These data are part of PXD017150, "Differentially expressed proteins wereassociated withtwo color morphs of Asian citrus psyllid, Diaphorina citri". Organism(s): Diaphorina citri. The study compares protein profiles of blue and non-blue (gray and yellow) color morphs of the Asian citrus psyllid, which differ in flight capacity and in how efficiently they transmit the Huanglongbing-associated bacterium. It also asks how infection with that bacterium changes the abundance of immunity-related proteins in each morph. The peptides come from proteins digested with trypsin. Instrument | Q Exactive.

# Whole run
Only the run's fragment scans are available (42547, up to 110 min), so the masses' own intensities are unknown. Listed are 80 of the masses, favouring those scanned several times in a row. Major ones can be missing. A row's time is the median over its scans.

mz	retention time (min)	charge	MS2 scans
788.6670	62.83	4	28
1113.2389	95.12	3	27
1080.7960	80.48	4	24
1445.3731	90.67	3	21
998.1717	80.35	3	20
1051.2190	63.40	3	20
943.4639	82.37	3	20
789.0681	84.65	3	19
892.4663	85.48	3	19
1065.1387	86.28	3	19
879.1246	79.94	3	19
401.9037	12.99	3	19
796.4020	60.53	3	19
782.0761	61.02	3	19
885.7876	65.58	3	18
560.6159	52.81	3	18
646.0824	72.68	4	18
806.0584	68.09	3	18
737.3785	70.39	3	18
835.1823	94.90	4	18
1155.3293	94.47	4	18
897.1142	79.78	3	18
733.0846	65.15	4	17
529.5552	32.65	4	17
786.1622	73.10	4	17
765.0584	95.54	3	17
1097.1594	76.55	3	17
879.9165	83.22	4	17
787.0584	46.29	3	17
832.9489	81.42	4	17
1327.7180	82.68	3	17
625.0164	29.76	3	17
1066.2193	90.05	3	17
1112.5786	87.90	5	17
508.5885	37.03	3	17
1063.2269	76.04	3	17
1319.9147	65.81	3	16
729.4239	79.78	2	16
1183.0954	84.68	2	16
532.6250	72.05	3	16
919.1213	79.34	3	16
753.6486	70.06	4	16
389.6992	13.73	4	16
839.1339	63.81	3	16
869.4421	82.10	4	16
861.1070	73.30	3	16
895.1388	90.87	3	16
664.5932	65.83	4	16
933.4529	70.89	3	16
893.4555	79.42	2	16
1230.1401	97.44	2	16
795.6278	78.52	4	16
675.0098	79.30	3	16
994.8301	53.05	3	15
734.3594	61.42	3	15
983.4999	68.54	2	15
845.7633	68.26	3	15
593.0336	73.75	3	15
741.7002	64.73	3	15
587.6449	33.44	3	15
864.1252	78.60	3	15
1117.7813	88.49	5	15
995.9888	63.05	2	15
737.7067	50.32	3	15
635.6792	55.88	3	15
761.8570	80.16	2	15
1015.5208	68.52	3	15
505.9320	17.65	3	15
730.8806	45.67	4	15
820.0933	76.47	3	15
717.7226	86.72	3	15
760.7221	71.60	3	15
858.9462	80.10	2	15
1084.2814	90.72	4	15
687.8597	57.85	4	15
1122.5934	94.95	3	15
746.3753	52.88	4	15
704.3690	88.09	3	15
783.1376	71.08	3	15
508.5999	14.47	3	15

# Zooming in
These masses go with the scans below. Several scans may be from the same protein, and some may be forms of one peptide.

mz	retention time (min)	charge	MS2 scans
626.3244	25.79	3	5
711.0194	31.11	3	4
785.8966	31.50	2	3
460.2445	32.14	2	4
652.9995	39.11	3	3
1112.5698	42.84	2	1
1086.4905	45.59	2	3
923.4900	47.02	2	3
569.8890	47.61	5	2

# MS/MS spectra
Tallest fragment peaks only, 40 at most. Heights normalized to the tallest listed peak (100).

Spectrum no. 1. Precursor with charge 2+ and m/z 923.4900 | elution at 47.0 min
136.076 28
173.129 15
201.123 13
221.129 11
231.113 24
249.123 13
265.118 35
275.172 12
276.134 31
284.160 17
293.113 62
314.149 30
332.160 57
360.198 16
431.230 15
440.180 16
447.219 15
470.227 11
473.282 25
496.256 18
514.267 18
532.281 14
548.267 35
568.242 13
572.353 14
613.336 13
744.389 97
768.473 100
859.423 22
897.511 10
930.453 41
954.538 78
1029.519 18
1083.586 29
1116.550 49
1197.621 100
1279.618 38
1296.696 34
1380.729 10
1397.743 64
ID: FTTVTVNEGEPVVLNAR
Assignment confidence: firm, 99%
From: LOW QUALITY PROTEIN: titin (LOC103524768, A0A3Q0IN52)
What each peak is:
136.076 28 unknown
173.129 15 int TV-CO
201.123 13 int TV
221.129 11 a2
231.113 24 b2-H2O
249.123 13 b2
265.118 35 unknown
275.172 12 unknown
276.134 31 unknown
284.160 17 unknown
293.113 62 unknown
314.149 30 unknown
332.160 57 b3-H2O
360.198 16 y3
431.230 15 b4-H2O
440.180 16 unknown
447.219 15 unknown
470.227 11 unknown
473.282 25 y4
496.256 18 unknown
514.267 18 unknown
532.281 14 b5-H2O
548.267 35 unknown
568.242 13 unknown
572.353 14 y5
613.336 13 unknown
744.389 97 unknown
768.473 100 y7
859.423 22 unknown
897.511 10 y8
930.453 41 unknown
954.538 78 y9
1029.519 18 unknown
1083.586 29 y10
1116.550 49 unknown
1197.621 100 y11
1279.618 38 unknown
1296.696 34 y12
1380.729 10 y13-NH3
1397.743 64 y13
Apparently also in the isolation window: YEFQYSVADPVTGDQK, 2+, precursor 923.93. Ions: 275.172 y2 | 293.113 b2 | 440.180 b3 | 447.219 y4 | 548.267 y5 | 568.242 b4 | 744.389 y7 | 930.453 y9 | 1029.519 y10 | 1116.550 y11 | 1279.618 y12

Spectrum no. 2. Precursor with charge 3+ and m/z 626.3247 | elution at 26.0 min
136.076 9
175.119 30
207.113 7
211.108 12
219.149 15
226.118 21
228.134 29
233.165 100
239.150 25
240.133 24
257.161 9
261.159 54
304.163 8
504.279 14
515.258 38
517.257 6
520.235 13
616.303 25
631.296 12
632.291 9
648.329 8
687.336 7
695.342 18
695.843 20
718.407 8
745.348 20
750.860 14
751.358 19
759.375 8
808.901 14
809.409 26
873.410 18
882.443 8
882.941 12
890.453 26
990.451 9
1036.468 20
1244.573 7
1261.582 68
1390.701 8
ID: LFVQKPQYQETPQDR
Assignment confidence: firm, 99%
From: LOW QUALITY PROTEIN: titin (LOC103524768, A0A3Q0IN52)
What each peak is:
136.076 9 imm(Y)
175.119 30 y1
207.113 7 unknown
211.108 12 unknown
219.149 15 unknown
226.118 21 int PQ
228.134 29 int VQ
233.165 100 a2
239.150 25 unknown
240.133 24 unknown
257.161 9 int QK
261.159 54 b2
304.163 8 unknown
504.279 14 unknown
515.258 38 y4
517.257 6 unknown
520.235 13 unknown
616.303 25 y5
631.296 12 y10^2
632.291 9 unknown
648.329 8 unknown
687.336 7 unknown
695.342 18 y11^2
695.843 20 y11^2 isotope
718.407 8 unknown
745.348 20 y6
750.860 14 y12-NH3^2
751.358 19 y12-NH3^2 isotope
759.375 8 y12^2
808.901 14 y13^2
809.409 26 y13^2 isotope
873.410 18 y7
882.443 8 y14^2
882.941 12 y14^2 isotope
890.453 26 unknown
990.451 9 unknown
1036.468 20 y8
1244.573 7 unknown
1261.582 68 y10
1390.701 8 unknown

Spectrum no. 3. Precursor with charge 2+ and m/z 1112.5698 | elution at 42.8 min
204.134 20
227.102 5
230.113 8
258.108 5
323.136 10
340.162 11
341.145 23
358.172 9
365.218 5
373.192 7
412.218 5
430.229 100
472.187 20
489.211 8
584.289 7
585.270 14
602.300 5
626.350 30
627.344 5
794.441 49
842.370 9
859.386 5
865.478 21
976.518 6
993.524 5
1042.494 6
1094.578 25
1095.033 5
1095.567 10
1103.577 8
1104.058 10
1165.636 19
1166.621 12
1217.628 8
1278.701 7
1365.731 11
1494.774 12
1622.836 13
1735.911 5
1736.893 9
ID: QTQMLQESLATQAPAPVPEGK
Assignment confidence: firm, 99%
From: LOW QUALITY PROTEIN: titin (LOC103524768, A0A3Q0IN52)
What each peak is:
204.134 20 y2
227.102 5 int PE
230.113 8 b2
258.108 5 int QE
323.136 10 unknown
340.162 11 b3-H2O
341.145 23 b3-NH3
358.172 9 b3
365.218 5 int PAPV
373.192 7 int QML
412.218 5 y4-H2O
430.229 100 y4
472.187 20 b4-NH3
489.211 8 b4
584.289 7 b5-H2O
585.270 14 b5-NH3
602.300 5 b5
626.350 30 y6
627.344 5 unknown
794.441 49 y8
842.370 9 b7-NH3
859.386 5 b7
865.478 21 y9
976.518 6 y10-NH3
993.524 5 y10
1042.494 6 b9-NH3
1094.578 25 y11
1095.033 5 unknown
1095.567 10 unknown
1103.577 8 unknown
1104.058 10 p-NH3^2
1165.636 19 unknown
1166.621 12 unknown
1217.628 8 unknown
1278.701 7 y13
1365.731 11 y14
1494.774 12 y15
1622.836 13 y16
1735.911 5 y17
1736.893 9 unknown

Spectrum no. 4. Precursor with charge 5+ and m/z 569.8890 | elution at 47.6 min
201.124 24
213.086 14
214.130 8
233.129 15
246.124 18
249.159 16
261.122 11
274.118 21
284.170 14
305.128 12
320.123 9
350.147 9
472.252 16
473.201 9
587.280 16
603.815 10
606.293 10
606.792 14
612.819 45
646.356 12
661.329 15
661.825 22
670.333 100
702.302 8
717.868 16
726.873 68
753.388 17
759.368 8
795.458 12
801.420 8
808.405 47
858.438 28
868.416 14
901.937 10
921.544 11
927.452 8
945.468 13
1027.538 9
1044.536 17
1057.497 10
ID: VTGKPYPDVSWYIN[Deamidated]GRPVLDDSTHK
Assignment confidence: firm, 98%
From: LOW QUALITY PROTEIN: titin (LOC103524768, A0A3Q0IN52)
What each peak is:
201.124 24 b2
213.086 14 int PD
214.130 8 int GR
233.129 15 int PY-CO
246.124 18 int SW-CO
249.159 16 unknown
261.122 11 int PY
274.118 21 int SW
284.170 14 y2
305.128 12 unknown
320.123 9 unknown
350.147 9 int WY
472.252 16 y4
473.201 9 int PYPD
587.280 16 y5
603.815 10 y11-H2O^2
606.293 10 unknown
606.792 14 unknown
612.819 45 y11^2
646.356 12 b6
661.329 15 y12-H2O^2
661.825 22 y12-NH3^2
670.333 100 y12^2
702.302 8 y6
717.868 16 y13-H2O^2
726.873 68 y13^2
753.388 17 unknown
759.368 8 unknown
795.458 12 unknown
801.420 8 unknown
808.405 47 y14^2
858.438 28 b8
868.416 14 unknown
901.937 10 unknown
921.544 11 unknown
927.452 8 unknown
945.468 13 unknown
1027.538 9 unknown
1044.536 17 b10
1057.497 10 unknown

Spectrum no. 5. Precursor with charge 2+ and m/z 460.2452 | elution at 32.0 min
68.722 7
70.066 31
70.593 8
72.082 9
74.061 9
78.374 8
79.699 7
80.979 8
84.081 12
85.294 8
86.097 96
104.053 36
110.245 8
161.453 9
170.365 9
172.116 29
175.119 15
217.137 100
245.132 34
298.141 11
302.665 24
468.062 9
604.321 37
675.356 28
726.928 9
ID: MLAPNFAR
Assignment confidence: tentative, 55%
From: LOW QUALITY PROTEIN: titin (LOC103524768, A0A3Q0IN52), if the peptide is right
What each peak is:
68.722 7 unknown
70.066 31 imm(P)
70.593 8 unknown
72.082 9 unknown
74.061 9 unknown
78.374 8 unknown
79.699 7 unknown
80.979 8 unknown
84.081 12 unknown
85.294 8 unknown
86.097 96 imm(L/I)
104.053 36 imm(M)
110.245 8 unknown
161.453 9 unknown
170.365 9 unknown
172.116 29 unknown
175.119 15 y1
217.137 100 a2
245.132 34 b2
298.141 11 unknown
302.665 24 y5^2
468.062 9 unknown
604.321 37 y5
675.356 28 y6
726.928 9 unknown

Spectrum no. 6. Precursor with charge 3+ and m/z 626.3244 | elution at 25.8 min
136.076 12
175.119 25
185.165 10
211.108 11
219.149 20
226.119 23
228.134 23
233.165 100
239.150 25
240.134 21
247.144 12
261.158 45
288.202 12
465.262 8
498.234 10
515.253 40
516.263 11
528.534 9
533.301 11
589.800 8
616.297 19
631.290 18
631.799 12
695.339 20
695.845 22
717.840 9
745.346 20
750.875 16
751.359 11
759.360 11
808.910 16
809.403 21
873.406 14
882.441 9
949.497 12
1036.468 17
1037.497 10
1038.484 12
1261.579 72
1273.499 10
Same precursor as scan 2 and at about the same time. The peaks in common include scan 2's y7, y8, y10, y10^2, y11^2, y12^2, y13^2 and y14^2.
ID: LFVQKPQYQETPQDR
Assignment confidence: firm, 99%
From: LOW QUALITY PROTEIN: titin (LOC103524768, A0A3Q0IN52)
What each peak is:
136.076 12 imm(Y)
175.119 25 y1
185.165 10 unknown
211.108 11 unknown
219.149 20 int FV-CO
226.119 23 int PQ
228.134 23 int VQ
233.165 100 a2
239.150 25 unknown
240.134 21 unknown
247.144 12 int FV
261.158 45 b2
288.202 12 unknown
465.262 8 unknown
498.234 10 y4-NH3
515.253 40 y4
516.263 11 unknown
528.534 9 unknown
533.301 11 unknown
589.800 8 unknown
616.297 19 y5
631.290 18 y10^2
631.799 12 unknown
695.339 20 y11^2
695.845 22 y11^2 isotope
717.840 9 unknown
745.346 20 y6
750.875 16 unknown
751.359 11 unknown
759.360 11 y12^2
808.910 16 y13^2
809.403 21 unknown
873.406 14 y7
882.441 9 y14^2
949.497 12 unknown
1036.468 17 y8
1037.497 10 unknown
1038.484 12 unknown
1261.579 72 y10
1273.499 10 unknown

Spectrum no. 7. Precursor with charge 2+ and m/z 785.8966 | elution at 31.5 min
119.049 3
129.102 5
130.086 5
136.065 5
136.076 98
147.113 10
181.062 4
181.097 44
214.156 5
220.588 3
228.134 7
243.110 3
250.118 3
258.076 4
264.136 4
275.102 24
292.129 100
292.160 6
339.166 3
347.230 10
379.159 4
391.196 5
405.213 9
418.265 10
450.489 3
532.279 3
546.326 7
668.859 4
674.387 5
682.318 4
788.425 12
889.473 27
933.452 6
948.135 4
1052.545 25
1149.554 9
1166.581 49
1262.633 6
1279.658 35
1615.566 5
ID: YQINYTNQQASLK
Assignment confidence: firm, 99%
From: LOW QUALITY PROTEIN: titin (LOC103524768, A0A3Q0IN52)
What each peak is:
119.049 3 unknown
129.102 5 y1-H2O
130.086 5 y1-NH3
136.065 5 unknown
136.076 98 imm(Y)
147.113 10 y1
181.062 4 unknown
181.097 44 unknown
214.156 5 unknown
220.588 3 unknown
228.134 7 int IN
243.110 3 int NQ
250.118 3 unknown
258.076 4 unknown
264.136 4 a2
275.102 24 b2-NH3
292.129 100 b2
292.160 6 unknown
339.166 3 unknown
347.230 10 y3
379.159 4 int NYT
391.196 5 int INY
405.213 9 b3
418.265 10 y4
450.489 3 unknown
532.279 3 unknown
546.326 7 y5
668.859 4 unknown
674.387 5 y6
682.318 4 b5
788.425 12 y7
889.473 27 y8
933.452 6 unknown
948.135 4 unknown
1052.545 25 y9
1149.554 9 y10-NH3
1166.581 49 y10
1262.633 6 y11-NH3
1279.658 35 y11
1615.566 5 unknown

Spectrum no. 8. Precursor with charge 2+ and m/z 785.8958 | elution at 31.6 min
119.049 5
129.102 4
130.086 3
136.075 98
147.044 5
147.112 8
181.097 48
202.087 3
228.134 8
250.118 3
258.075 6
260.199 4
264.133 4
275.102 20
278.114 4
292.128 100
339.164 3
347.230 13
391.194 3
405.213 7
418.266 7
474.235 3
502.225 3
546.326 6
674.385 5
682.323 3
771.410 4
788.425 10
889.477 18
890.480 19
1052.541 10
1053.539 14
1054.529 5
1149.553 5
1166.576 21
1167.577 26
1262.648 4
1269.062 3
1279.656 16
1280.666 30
Same precursor as scan 7 and at about the same time. Shared peaks include that scan's y4, y5, y6, y7, y8, y9, y10 and y11.
ID: YQINYTNQQASLK
Assignment confidence: firm, 99%
From: LOW QUALITY PROTEIN: titin (LOC103524768, A0A3Q0IN52)
What each peak is:
119.049 5 unknown
129.102 4 y1-H2O
130.086 3 y1-NH3
136.075 98 imm(Y)
147.044 5 unknown
147.112 8 y1
181.097 48 unknown
202.087 3 unknown
228.134 8 int IN
250.118 3 int NY-CO
258.075 6 unknown
260.199 4 y2
264.133 4 a2
275.102 20 b2-NH3
278.114 4 int NY
292.128 100 b2
339.164 3 unknown
347.230 13 y3
391.194 3 unknown
405.213 7 b3
418.266 7 y4
474.235 3 unknown
502.225 3 b4-NH3
546.326 6 y5
674.385 5 y6
682.323 3 b5
771.410 4 y7-NH3
788.425 10 y7
889.477 18 y8
890.480 19 y8 isotope
1052.541 10 y9
1053.539 14 unknown
1054.529 5 unknown
1149.553 5 y10-NH3
1166.576 21 y10
1167.577 26 y10 isotope
1262.648 4 y11-NH3
1269.062 3 unknown
1279.656 16 y11
1280.666 30 unknown

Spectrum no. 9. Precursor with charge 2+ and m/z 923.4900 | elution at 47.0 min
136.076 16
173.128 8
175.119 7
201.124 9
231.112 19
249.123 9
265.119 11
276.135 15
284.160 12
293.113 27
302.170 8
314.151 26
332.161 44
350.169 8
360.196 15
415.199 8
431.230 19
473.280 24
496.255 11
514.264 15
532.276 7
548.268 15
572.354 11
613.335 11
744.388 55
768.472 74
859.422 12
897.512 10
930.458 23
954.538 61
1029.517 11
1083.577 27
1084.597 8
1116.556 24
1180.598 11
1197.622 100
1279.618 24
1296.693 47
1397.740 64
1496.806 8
The same precursor as scan 1 and at about the same time. Shared peaks include that scan's y5, y7, y8, y9, y10, y11, y12 and y13.
ID: FTTVTVNEGEPVVLNAR
Assignment confidence: firm, 99%
From: LOW QUALITY PROTEIN: titin (LOC103524768, A0A3Q0IN52)
What each peak is:
136.076 16 unknown
173.128 8 int TV-CO
175.119 7 y1
201.124 9 int TV
231.112 19 b2-H2O
249.123 9 b2
265.119 11 unknown
276.135 15 unknown
284.160 12 int TTV-H2O
293.113 27 unknown
302.170 8 int TTV
314.151 26 unknown
332.161 44 b3-H2O
350.169 8 b3
360.196 15 y3
415.199 8 unknown
431.230 19 b4-H2O
473.280 24 y4
496.255 11 unknown
514.264 15 unknown
532.276 7 b5-H2O
548.268 15 unknown
572.354 11 y5
613.335 11 unknown
744.388 55 unknown
768.472 74 y7
859.422 12 unknown
897.512 10 y8
930.458 23 unknown
954.538 61 y9
1029.517 11 unknown
1083.577 27 y10
1084.597 8 unknown
1116.556 24 unknown
1180.598 11 y11-NH3
1197.622 100 y11
1279.618 24 unknown
1296.693 47 y12
1397.740 64 y13
1496.806 8 y14
Apparently also in the isolation window: YEFQYSVADPVTGDQK, 2+, precursor 923.93. Ions: 293.113 b2 | 548.268 y5 | 744.388 y7 | 930.458 y9 | 1029.517 y10 | 1116.556 y11 | 1279.618 y12

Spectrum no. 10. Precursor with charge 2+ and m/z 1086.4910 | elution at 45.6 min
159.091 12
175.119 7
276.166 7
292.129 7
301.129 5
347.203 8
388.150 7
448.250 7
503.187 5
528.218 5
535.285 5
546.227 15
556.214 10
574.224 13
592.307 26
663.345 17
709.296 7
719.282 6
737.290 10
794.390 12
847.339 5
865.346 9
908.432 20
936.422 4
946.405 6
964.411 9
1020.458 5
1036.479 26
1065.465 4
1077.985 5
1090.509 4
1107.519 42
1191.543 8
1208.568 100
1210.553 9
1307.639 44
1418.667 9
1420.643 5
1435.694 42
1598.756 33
ID: ASDGGWYQVTAQNMAGSTATR
Assignment confidence: firm, 99%
From: LOW QUALITY PROTEIN: titin (LOC103524768, A0A3Q0IN52)
What each peak is:
159.091 12 imm(W)
175.119 7 y1
276.166 7 y2
292.129 7 int YQ
301.129 5 int GGW
347.203 8 y3
388.150 7 b5
448.250 7 y4
503.187 5 unknown
528.218 5 unknown
535.285 5 y5
546.227 15 a6
556.214 10 b6-H2O
574.224 13 b6
592.307 26 y6
663.345 17 y7
709.296 7 a7
719.282 6 b7-H2O
737.290 10 b7
794.390 12 y8
847.339 5 b8-H2O
865.346 9 b8
908.432 20 y9
936.422 4 a9
946.405 6 b9-H2O
964.411 9 b9
1020.458 5 unknown
1036.479 26 y10
1065.465 4 b10
1077.985 5 p-NH3^2
1090.509 4 y11-NH3
1107.519 42 y11
1191.543 8 y12-NH3
1208.568 100 y12
1210.553 9 unknown
1307.639 44 y13
1418.667 9 y14-NH3
1420.643 5 unknown
1435.694 42 y14
1598.756 33 y15

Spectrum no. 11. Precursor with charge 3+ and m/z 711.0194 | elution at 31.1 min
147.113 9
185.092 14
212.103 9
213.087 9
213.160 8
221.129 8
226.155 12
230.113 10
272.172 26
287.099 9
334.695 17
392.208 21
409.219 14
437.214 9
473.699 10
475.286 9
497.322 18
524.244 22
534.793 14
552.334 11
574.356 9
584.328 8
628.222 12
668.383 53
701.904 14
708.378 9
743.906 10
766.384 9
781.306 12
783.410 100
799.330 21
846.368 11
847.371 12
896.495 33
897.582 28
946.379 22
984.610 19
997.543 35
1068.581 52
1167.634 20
ID: QTEGNDATFVATIN[Deamidated]GNPKPR
Assignment confidence: firm, 99%
From: LOW QUALITY PROTEIN: titin (LOC103524768, A0A3Q0IN52)
What each peak is:
147.113 9 unknown
185.092 14 unknown
212.103 9 b2-H2O
213.087 9 b2-NH3
213.160 8 unknown
221.129 8 unknown
226.155 12 int PK
230.113 10 b2
272.172 26 y2
287.099 9 int GND
334.695 17 y6^2
392.208 21 y7^2
409.219 14 unknown
437.214 9 unknown
473.699 10 unknown
475.286 9 unknown
497.322 18 y4
524.244 22 unknown
534.793 14 y10^2
552.334 11 unknown
574.356 9 unknown
584.328 8 y11^2
628.222 12 b6-NH3
668.383 53 y6
701.904 14 unknown
708.378 9 unknown
743.906 10 y14^2
766.384 9 y7-NH3
781.306 12 unknown
783.410 100 y7
799.330 21 unknown
846.368 11 unknown
847.371 12 unknown
896.495 33 y8
897.582 28 unknown
946.379 22 unknown
984.610 19 unknown
997.543 35 y9
1068.581 52 y10
1167.634 20 unknown

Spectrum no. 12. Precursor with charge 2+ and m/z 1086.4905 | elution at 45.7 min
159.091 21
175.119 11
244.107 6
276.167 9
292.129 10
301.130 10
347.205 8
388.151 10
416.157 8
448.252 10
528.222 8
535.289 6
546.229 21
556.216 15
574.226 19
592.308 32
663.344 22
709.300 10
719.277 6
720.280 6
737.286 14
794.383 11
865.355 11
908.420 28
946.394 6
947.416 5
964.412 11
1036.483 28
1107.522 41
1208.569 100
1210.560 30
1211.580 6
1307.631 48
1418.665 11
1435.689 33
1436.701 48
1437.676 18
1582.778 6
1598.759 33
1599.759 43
The same precursor as scan 10 and at about the same time. The peaks in common include scan 10's y8, y9, y10, y11, y12, y13, y14 and y15.
ID: ASDGGWYQVTAQNMAGSTATR
Assignment confidence: firm, 99%
From: LOW QUALITY PROTEIN: titin (LOC103524768, A0A3Q0IN52)
What each peak is:
159.091 21 imm(W)
175.119 11 y1
244.107 6 int GW
276.167 9 y2
292.129 10 int YQ
301.130 10 int GGW
347.205 8 y3
388.151 10 b5
416.157 8 int DGGW
448.252 10 y4
528.222 8 unknown
535.289 6 y5
546.229 21 a6
556.216 15 b6-H2O
574.226 19 b6
592.308 32 y6
663.344 22 y7
709.300 10 unknown
719.277 6 b7-H2O
720.280 6 unknown
737.286 14 b7
794.383 11 y8
865.355 11 b8
908.420 28 y9
946.394 6 b9-H2O
947.416 5 unknown
964.412 11 b9
1036.483 28 y10
1107.522 41 y11
1208.569 100 y12
1210.560 30 unknown
1211.580 6 unknown
1307.631 48 y13
1418.665 11 y14-NH3
1435.689 33 y14
1436.701 48 y14 isotope
1437.676 18 unknown
1582.778 6 unknown
1598.759 33 y15
1599.759 43 y15 isotope

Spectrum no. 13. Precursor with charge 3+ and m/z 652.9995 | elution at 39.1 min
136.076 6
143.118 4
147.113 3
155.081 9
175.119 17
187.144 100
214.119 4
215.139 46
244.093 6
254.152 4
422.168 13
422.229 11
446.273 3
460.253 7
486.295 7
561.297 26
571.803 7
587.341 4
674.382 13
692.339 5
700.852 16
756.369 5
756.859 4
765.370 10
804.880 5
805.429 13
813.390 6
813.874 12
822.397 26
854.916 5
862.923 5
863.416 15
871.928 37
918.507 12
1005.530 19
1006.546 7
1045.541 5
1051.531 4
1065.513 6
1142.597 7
ID: TLVNESGNHSLMITAVDR
Assignment confidence: firm, 99%
From: LOW QUALITY PROTEIN: titin (LOC103524768, A0A3Q0IN52)
What each peak is:
136.076 6 unknown
143.118 4 unknown
147.113 3 unknown
155.081 9 unknown
175.119 17 y1
187.144 100 a2
214.119 4 int VN
215.139 46 b2
244.093 6 int NE
254.152 4 unknown
422.168 13 unknown
422.229 11 unknown
446.273 3 unknown
460.253 7 y4
486.295 7 unknown
561.297 26 y5
571.803 7 y10^2
587.341 4 unknown
674.382 13 y6
692.339 5 y13-NH3^2
700.852 16 y13^2
756.369 5 y14-H2O^2
756.859 4 y14-NH3^2
765.370 10 y14^2
804.880 5 unknown
805.429 13 y7
813.390 6 y15-H2O^2
813.874 12 y15-NH3^2
822.397 26 y15^2
854.916 5 unknown
862.923 5 y16-H2O^2
863.416 15 y16-NH3^2
871.928 37 y16^2
918.507 12 y8
1005.530 19 y9
1006.546 7 unknown
1045.541 5 unknown
1051.531 4 unknown
1065.513 6 unknown
1142.597 7 y10

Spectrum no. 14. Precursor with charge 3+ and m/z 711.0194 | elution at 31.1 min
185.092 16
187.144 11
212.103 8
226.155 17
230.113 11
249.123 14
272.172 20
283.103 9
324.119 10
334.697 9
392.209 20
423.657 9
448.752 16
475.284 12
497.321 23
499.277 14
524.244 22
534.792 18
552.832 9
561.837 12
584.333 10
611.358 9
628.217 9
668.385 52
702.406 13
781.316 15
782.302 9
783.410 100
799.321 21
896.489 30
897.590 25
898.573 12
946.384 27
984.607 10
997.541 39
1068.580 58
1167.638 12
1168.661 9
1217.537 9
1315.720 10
Same precursor as scan 11 and at about the same time. Shared peaks include that scan's y6^2, y7, y7^2, y8, y9, y10, y10^2 and y11^2.
ID: QTEGNDATFVATIN[Deamidated]GNPKPR
Assignment confidence: firm, 99%
From: LOW QUALITY PROTEIN: titin (LOC103524768, A0A3Q0IN52)
What each peak is:
185.092 16 unknown
187.144 11 unknown
212.103 8 b2-H2O
226.155 17 int PK
230.113 11 b2
249.123 14 int TF
272.172 20 y2
283.103 9 unknown
324.119 10 unknown
334.697 9 y6^2
392.209 20 y7^2
423.657 9 unknown
448.752 16 y8^2
475.284 12 unknown
497.321 23 y4
499.277 14 y9^2
524.244 22 unknown
534.792 18 y10^2
552.832 9 unknown
561.837 12 unknown
584.333 10 y11^2
611.358 9 y5
628.217 9 b6-NH3
668.385 52 y6
702.406 13 unknown
781.316 15 unknown
782.302 9 unknown
783.410 100 y7
799.321 21 b8-H2O
896.489 30 y8
897.590 25 unknown
898.573 12 unknown
946.384 27 b9-H2O
984.607 10 unknown
997.541 39 y9
1068.580 58 y10
1167.638 12 y11
1168.661 9 unknown
1217.537 9 b12-H2O
1315.720 10 unknown

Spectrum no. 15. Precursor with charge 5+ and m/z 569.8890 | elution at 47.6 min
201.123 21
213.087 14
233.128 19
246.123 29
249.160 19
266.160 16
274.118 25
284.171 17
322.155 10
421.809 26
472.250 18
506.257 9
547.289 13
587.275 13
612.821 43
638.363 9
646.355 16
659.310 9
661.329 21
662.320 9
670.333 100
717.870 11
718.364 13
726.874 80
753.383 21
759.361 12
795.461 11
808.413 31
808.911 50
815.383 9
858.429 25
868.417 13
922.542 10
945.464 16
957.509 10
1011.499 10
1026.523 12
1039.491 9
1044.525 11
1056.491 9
The same precursor as scan 4 and at about the same time. Shared peaks include that scan's b10, y2, y4, y5, y11^2, y12^2, y13^2 and y14^2.
ID: VTGKPYPDVSWYIN[Deamidated]GRPVLDDSTHK
Assignment confidence: firm, 99%
From: LOW QUALITY PROTEIN: titin (LOC103524768, A0A3Q0IN52)
What each peak is:
201.123 21 b2
213.087 14 int PD
233.128 19 unknown
246.123 29 int SW-CO
249.160 19 unknown
266.160 16 y2-H2O
274.118 25 int SW
284.171 17 y2
322.155 10 unknown
421.809 26 unknown
472.250 18 y4
506.257 9 y9^2
547.289 13 unknown
587.275 13 y5
612.821 43 y11^2
638.363 9 unknown
646.355 16 b6
659.310 9 unknown
661.329 21 y12-H2O^2
662.320 9 unknown
670.333 100 y12^2
717.870 11 y13-H2O^2
718.364 13 y13-NH3^2
726.874 80 y13^2
753.383 21 unknown
759.361 12 unknown
795.461 11 unknown
808.413 31 y14^2
808.911 50 y14^2 isotope
815.383 9 y7
858.429 25 b8
868.417 13 unknown
922.542 10 unknown
945.464 16 unknown
957.509 10 b9
1011.499 10 y9
1026.523 12 b10-H2O
1039.491 9 unknown
1044.525 11 b10
1056.491 9 unknown

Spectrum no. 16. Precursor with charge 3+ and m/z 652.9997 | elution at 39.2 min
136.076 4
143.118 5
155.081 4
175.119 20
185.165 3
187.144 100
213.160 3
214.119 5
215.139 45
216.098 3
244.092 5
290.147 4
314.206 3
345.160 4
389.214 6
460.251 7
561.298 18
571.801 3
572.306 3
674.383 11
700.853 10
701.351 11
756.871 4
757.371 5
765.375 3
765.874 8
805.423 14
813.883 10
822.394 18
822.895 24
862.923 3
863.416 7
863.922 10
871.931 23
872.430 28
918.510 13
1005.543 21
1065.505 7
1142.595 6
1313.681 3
The same precursor as scan 13 and at about the same time. Shared peaks include that scan's y8, y9, y10, y10^2, y13^2, y14^2, y15^2 and y16^2.
ID: TLVNESGNHSLMITAVDR
Assignment confidence: firm, 99%
From: LOW QUALITY PROTEIN: titin (LOC103524768, A0A3Q0IN52)
What each peak is:
136.076 4 unknown
143.118 5 unknown
155.081 4 unknown
175.119 20 y1
185.165 3 int LV-CO
187.144 100 a2
213.160 3 int LV
214.119 5 int VN
215.139 45 b2
216.098 3 int NE-CO
244.092 5 int NE
290.147 4 y2
314.206 3 b3
345.160 4 unknown
389.214 6 y3
460.251 7 y4
561.298 18 y5
571.801 3 y10^2
572.306 3 y10^2 isotope
674.383 11 y6
700.853 10 y13^2
701.351 11 b7
756.871 4 y14-NH3^2
757.371 5 y14-NH3^2 isotope
765.375 3 y14^2
765.874 8 unknown
805.423 14 y7
813.883 10 y15-NH3^2
822.394 18 y15^2
822.895 24 y15^2 isotope
862.923 3 y16-H2O^2
863.416 7 y16-NH3^2
863.922 10 y16-NH3^2 isotope
871.931 23 y16^2
872.430 28 y16^2 isotope
918.510 13 y8
1005.543 21 y9
1065.505 7 unknown
1142.595 6 y10
1313.681 3 y12

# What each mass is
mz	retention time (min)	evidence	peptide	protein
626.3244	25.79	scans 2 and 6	LFVQKPQYQETPQDR	LOW QUALITY PROTEIN: titin (A0A3Q0IN52)
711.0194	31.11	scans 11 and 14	QTEGNDATFVATIN[Deamidated]GNPKPR	LOW QUALITY PROTEIN: titin (A0A3Q0IN52)
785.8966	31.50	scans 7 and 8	YQINYTNQQASLK	LOW QUALITY PROTEIN: titin (A0A3Q0IN52)
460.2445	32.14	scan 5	MLAPNFAR (uncertain)	LOW QUALITY PROTEIN: titin (A0A3Q0IN52), if the peptide is right
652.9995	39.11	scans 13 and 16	TLVNESGNHSLMITAVDR	LOW QUALITY PROTEIN: titin (A0A3Q0IN52)
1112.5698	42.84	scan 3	QTQMLQESLATQAPAPVPEGK	LOW QUALITY PROTEIN: titin (A0A3Q0IN52)
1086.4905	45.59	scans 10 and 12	ASDGGWYQVTAQNMAGSTATR	LOW QUALITY PROTEIN: titin (A0A3Q0IN52)
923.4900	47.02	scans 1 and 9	FTTVTVNEGEPVVLNAR	LOW QUALITY PROTEIN: titin (A0A3Q0IN52)
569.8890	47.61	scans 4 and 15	VTGKPYPDVSWYIN[Deamidated]GRPVLDDSTHK	LOW QUALITY PROTEIN: titin (A0A3Q0IN52)

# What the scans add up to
- Scans 1, 2, 3, 4, 6, 7, 8, 9, 10, 11, 12, 13, 14, 15 and 16: 8 peptides of LOW QUALITY PROTEIN: titin (LOC103524768, A0A3Q0IN52). These scans cover residues 267-286, 302-314, 358-378, 405-447, 487-503, 545-565 and 568-582 of its 4619 residues. Scan 5 may belong here too.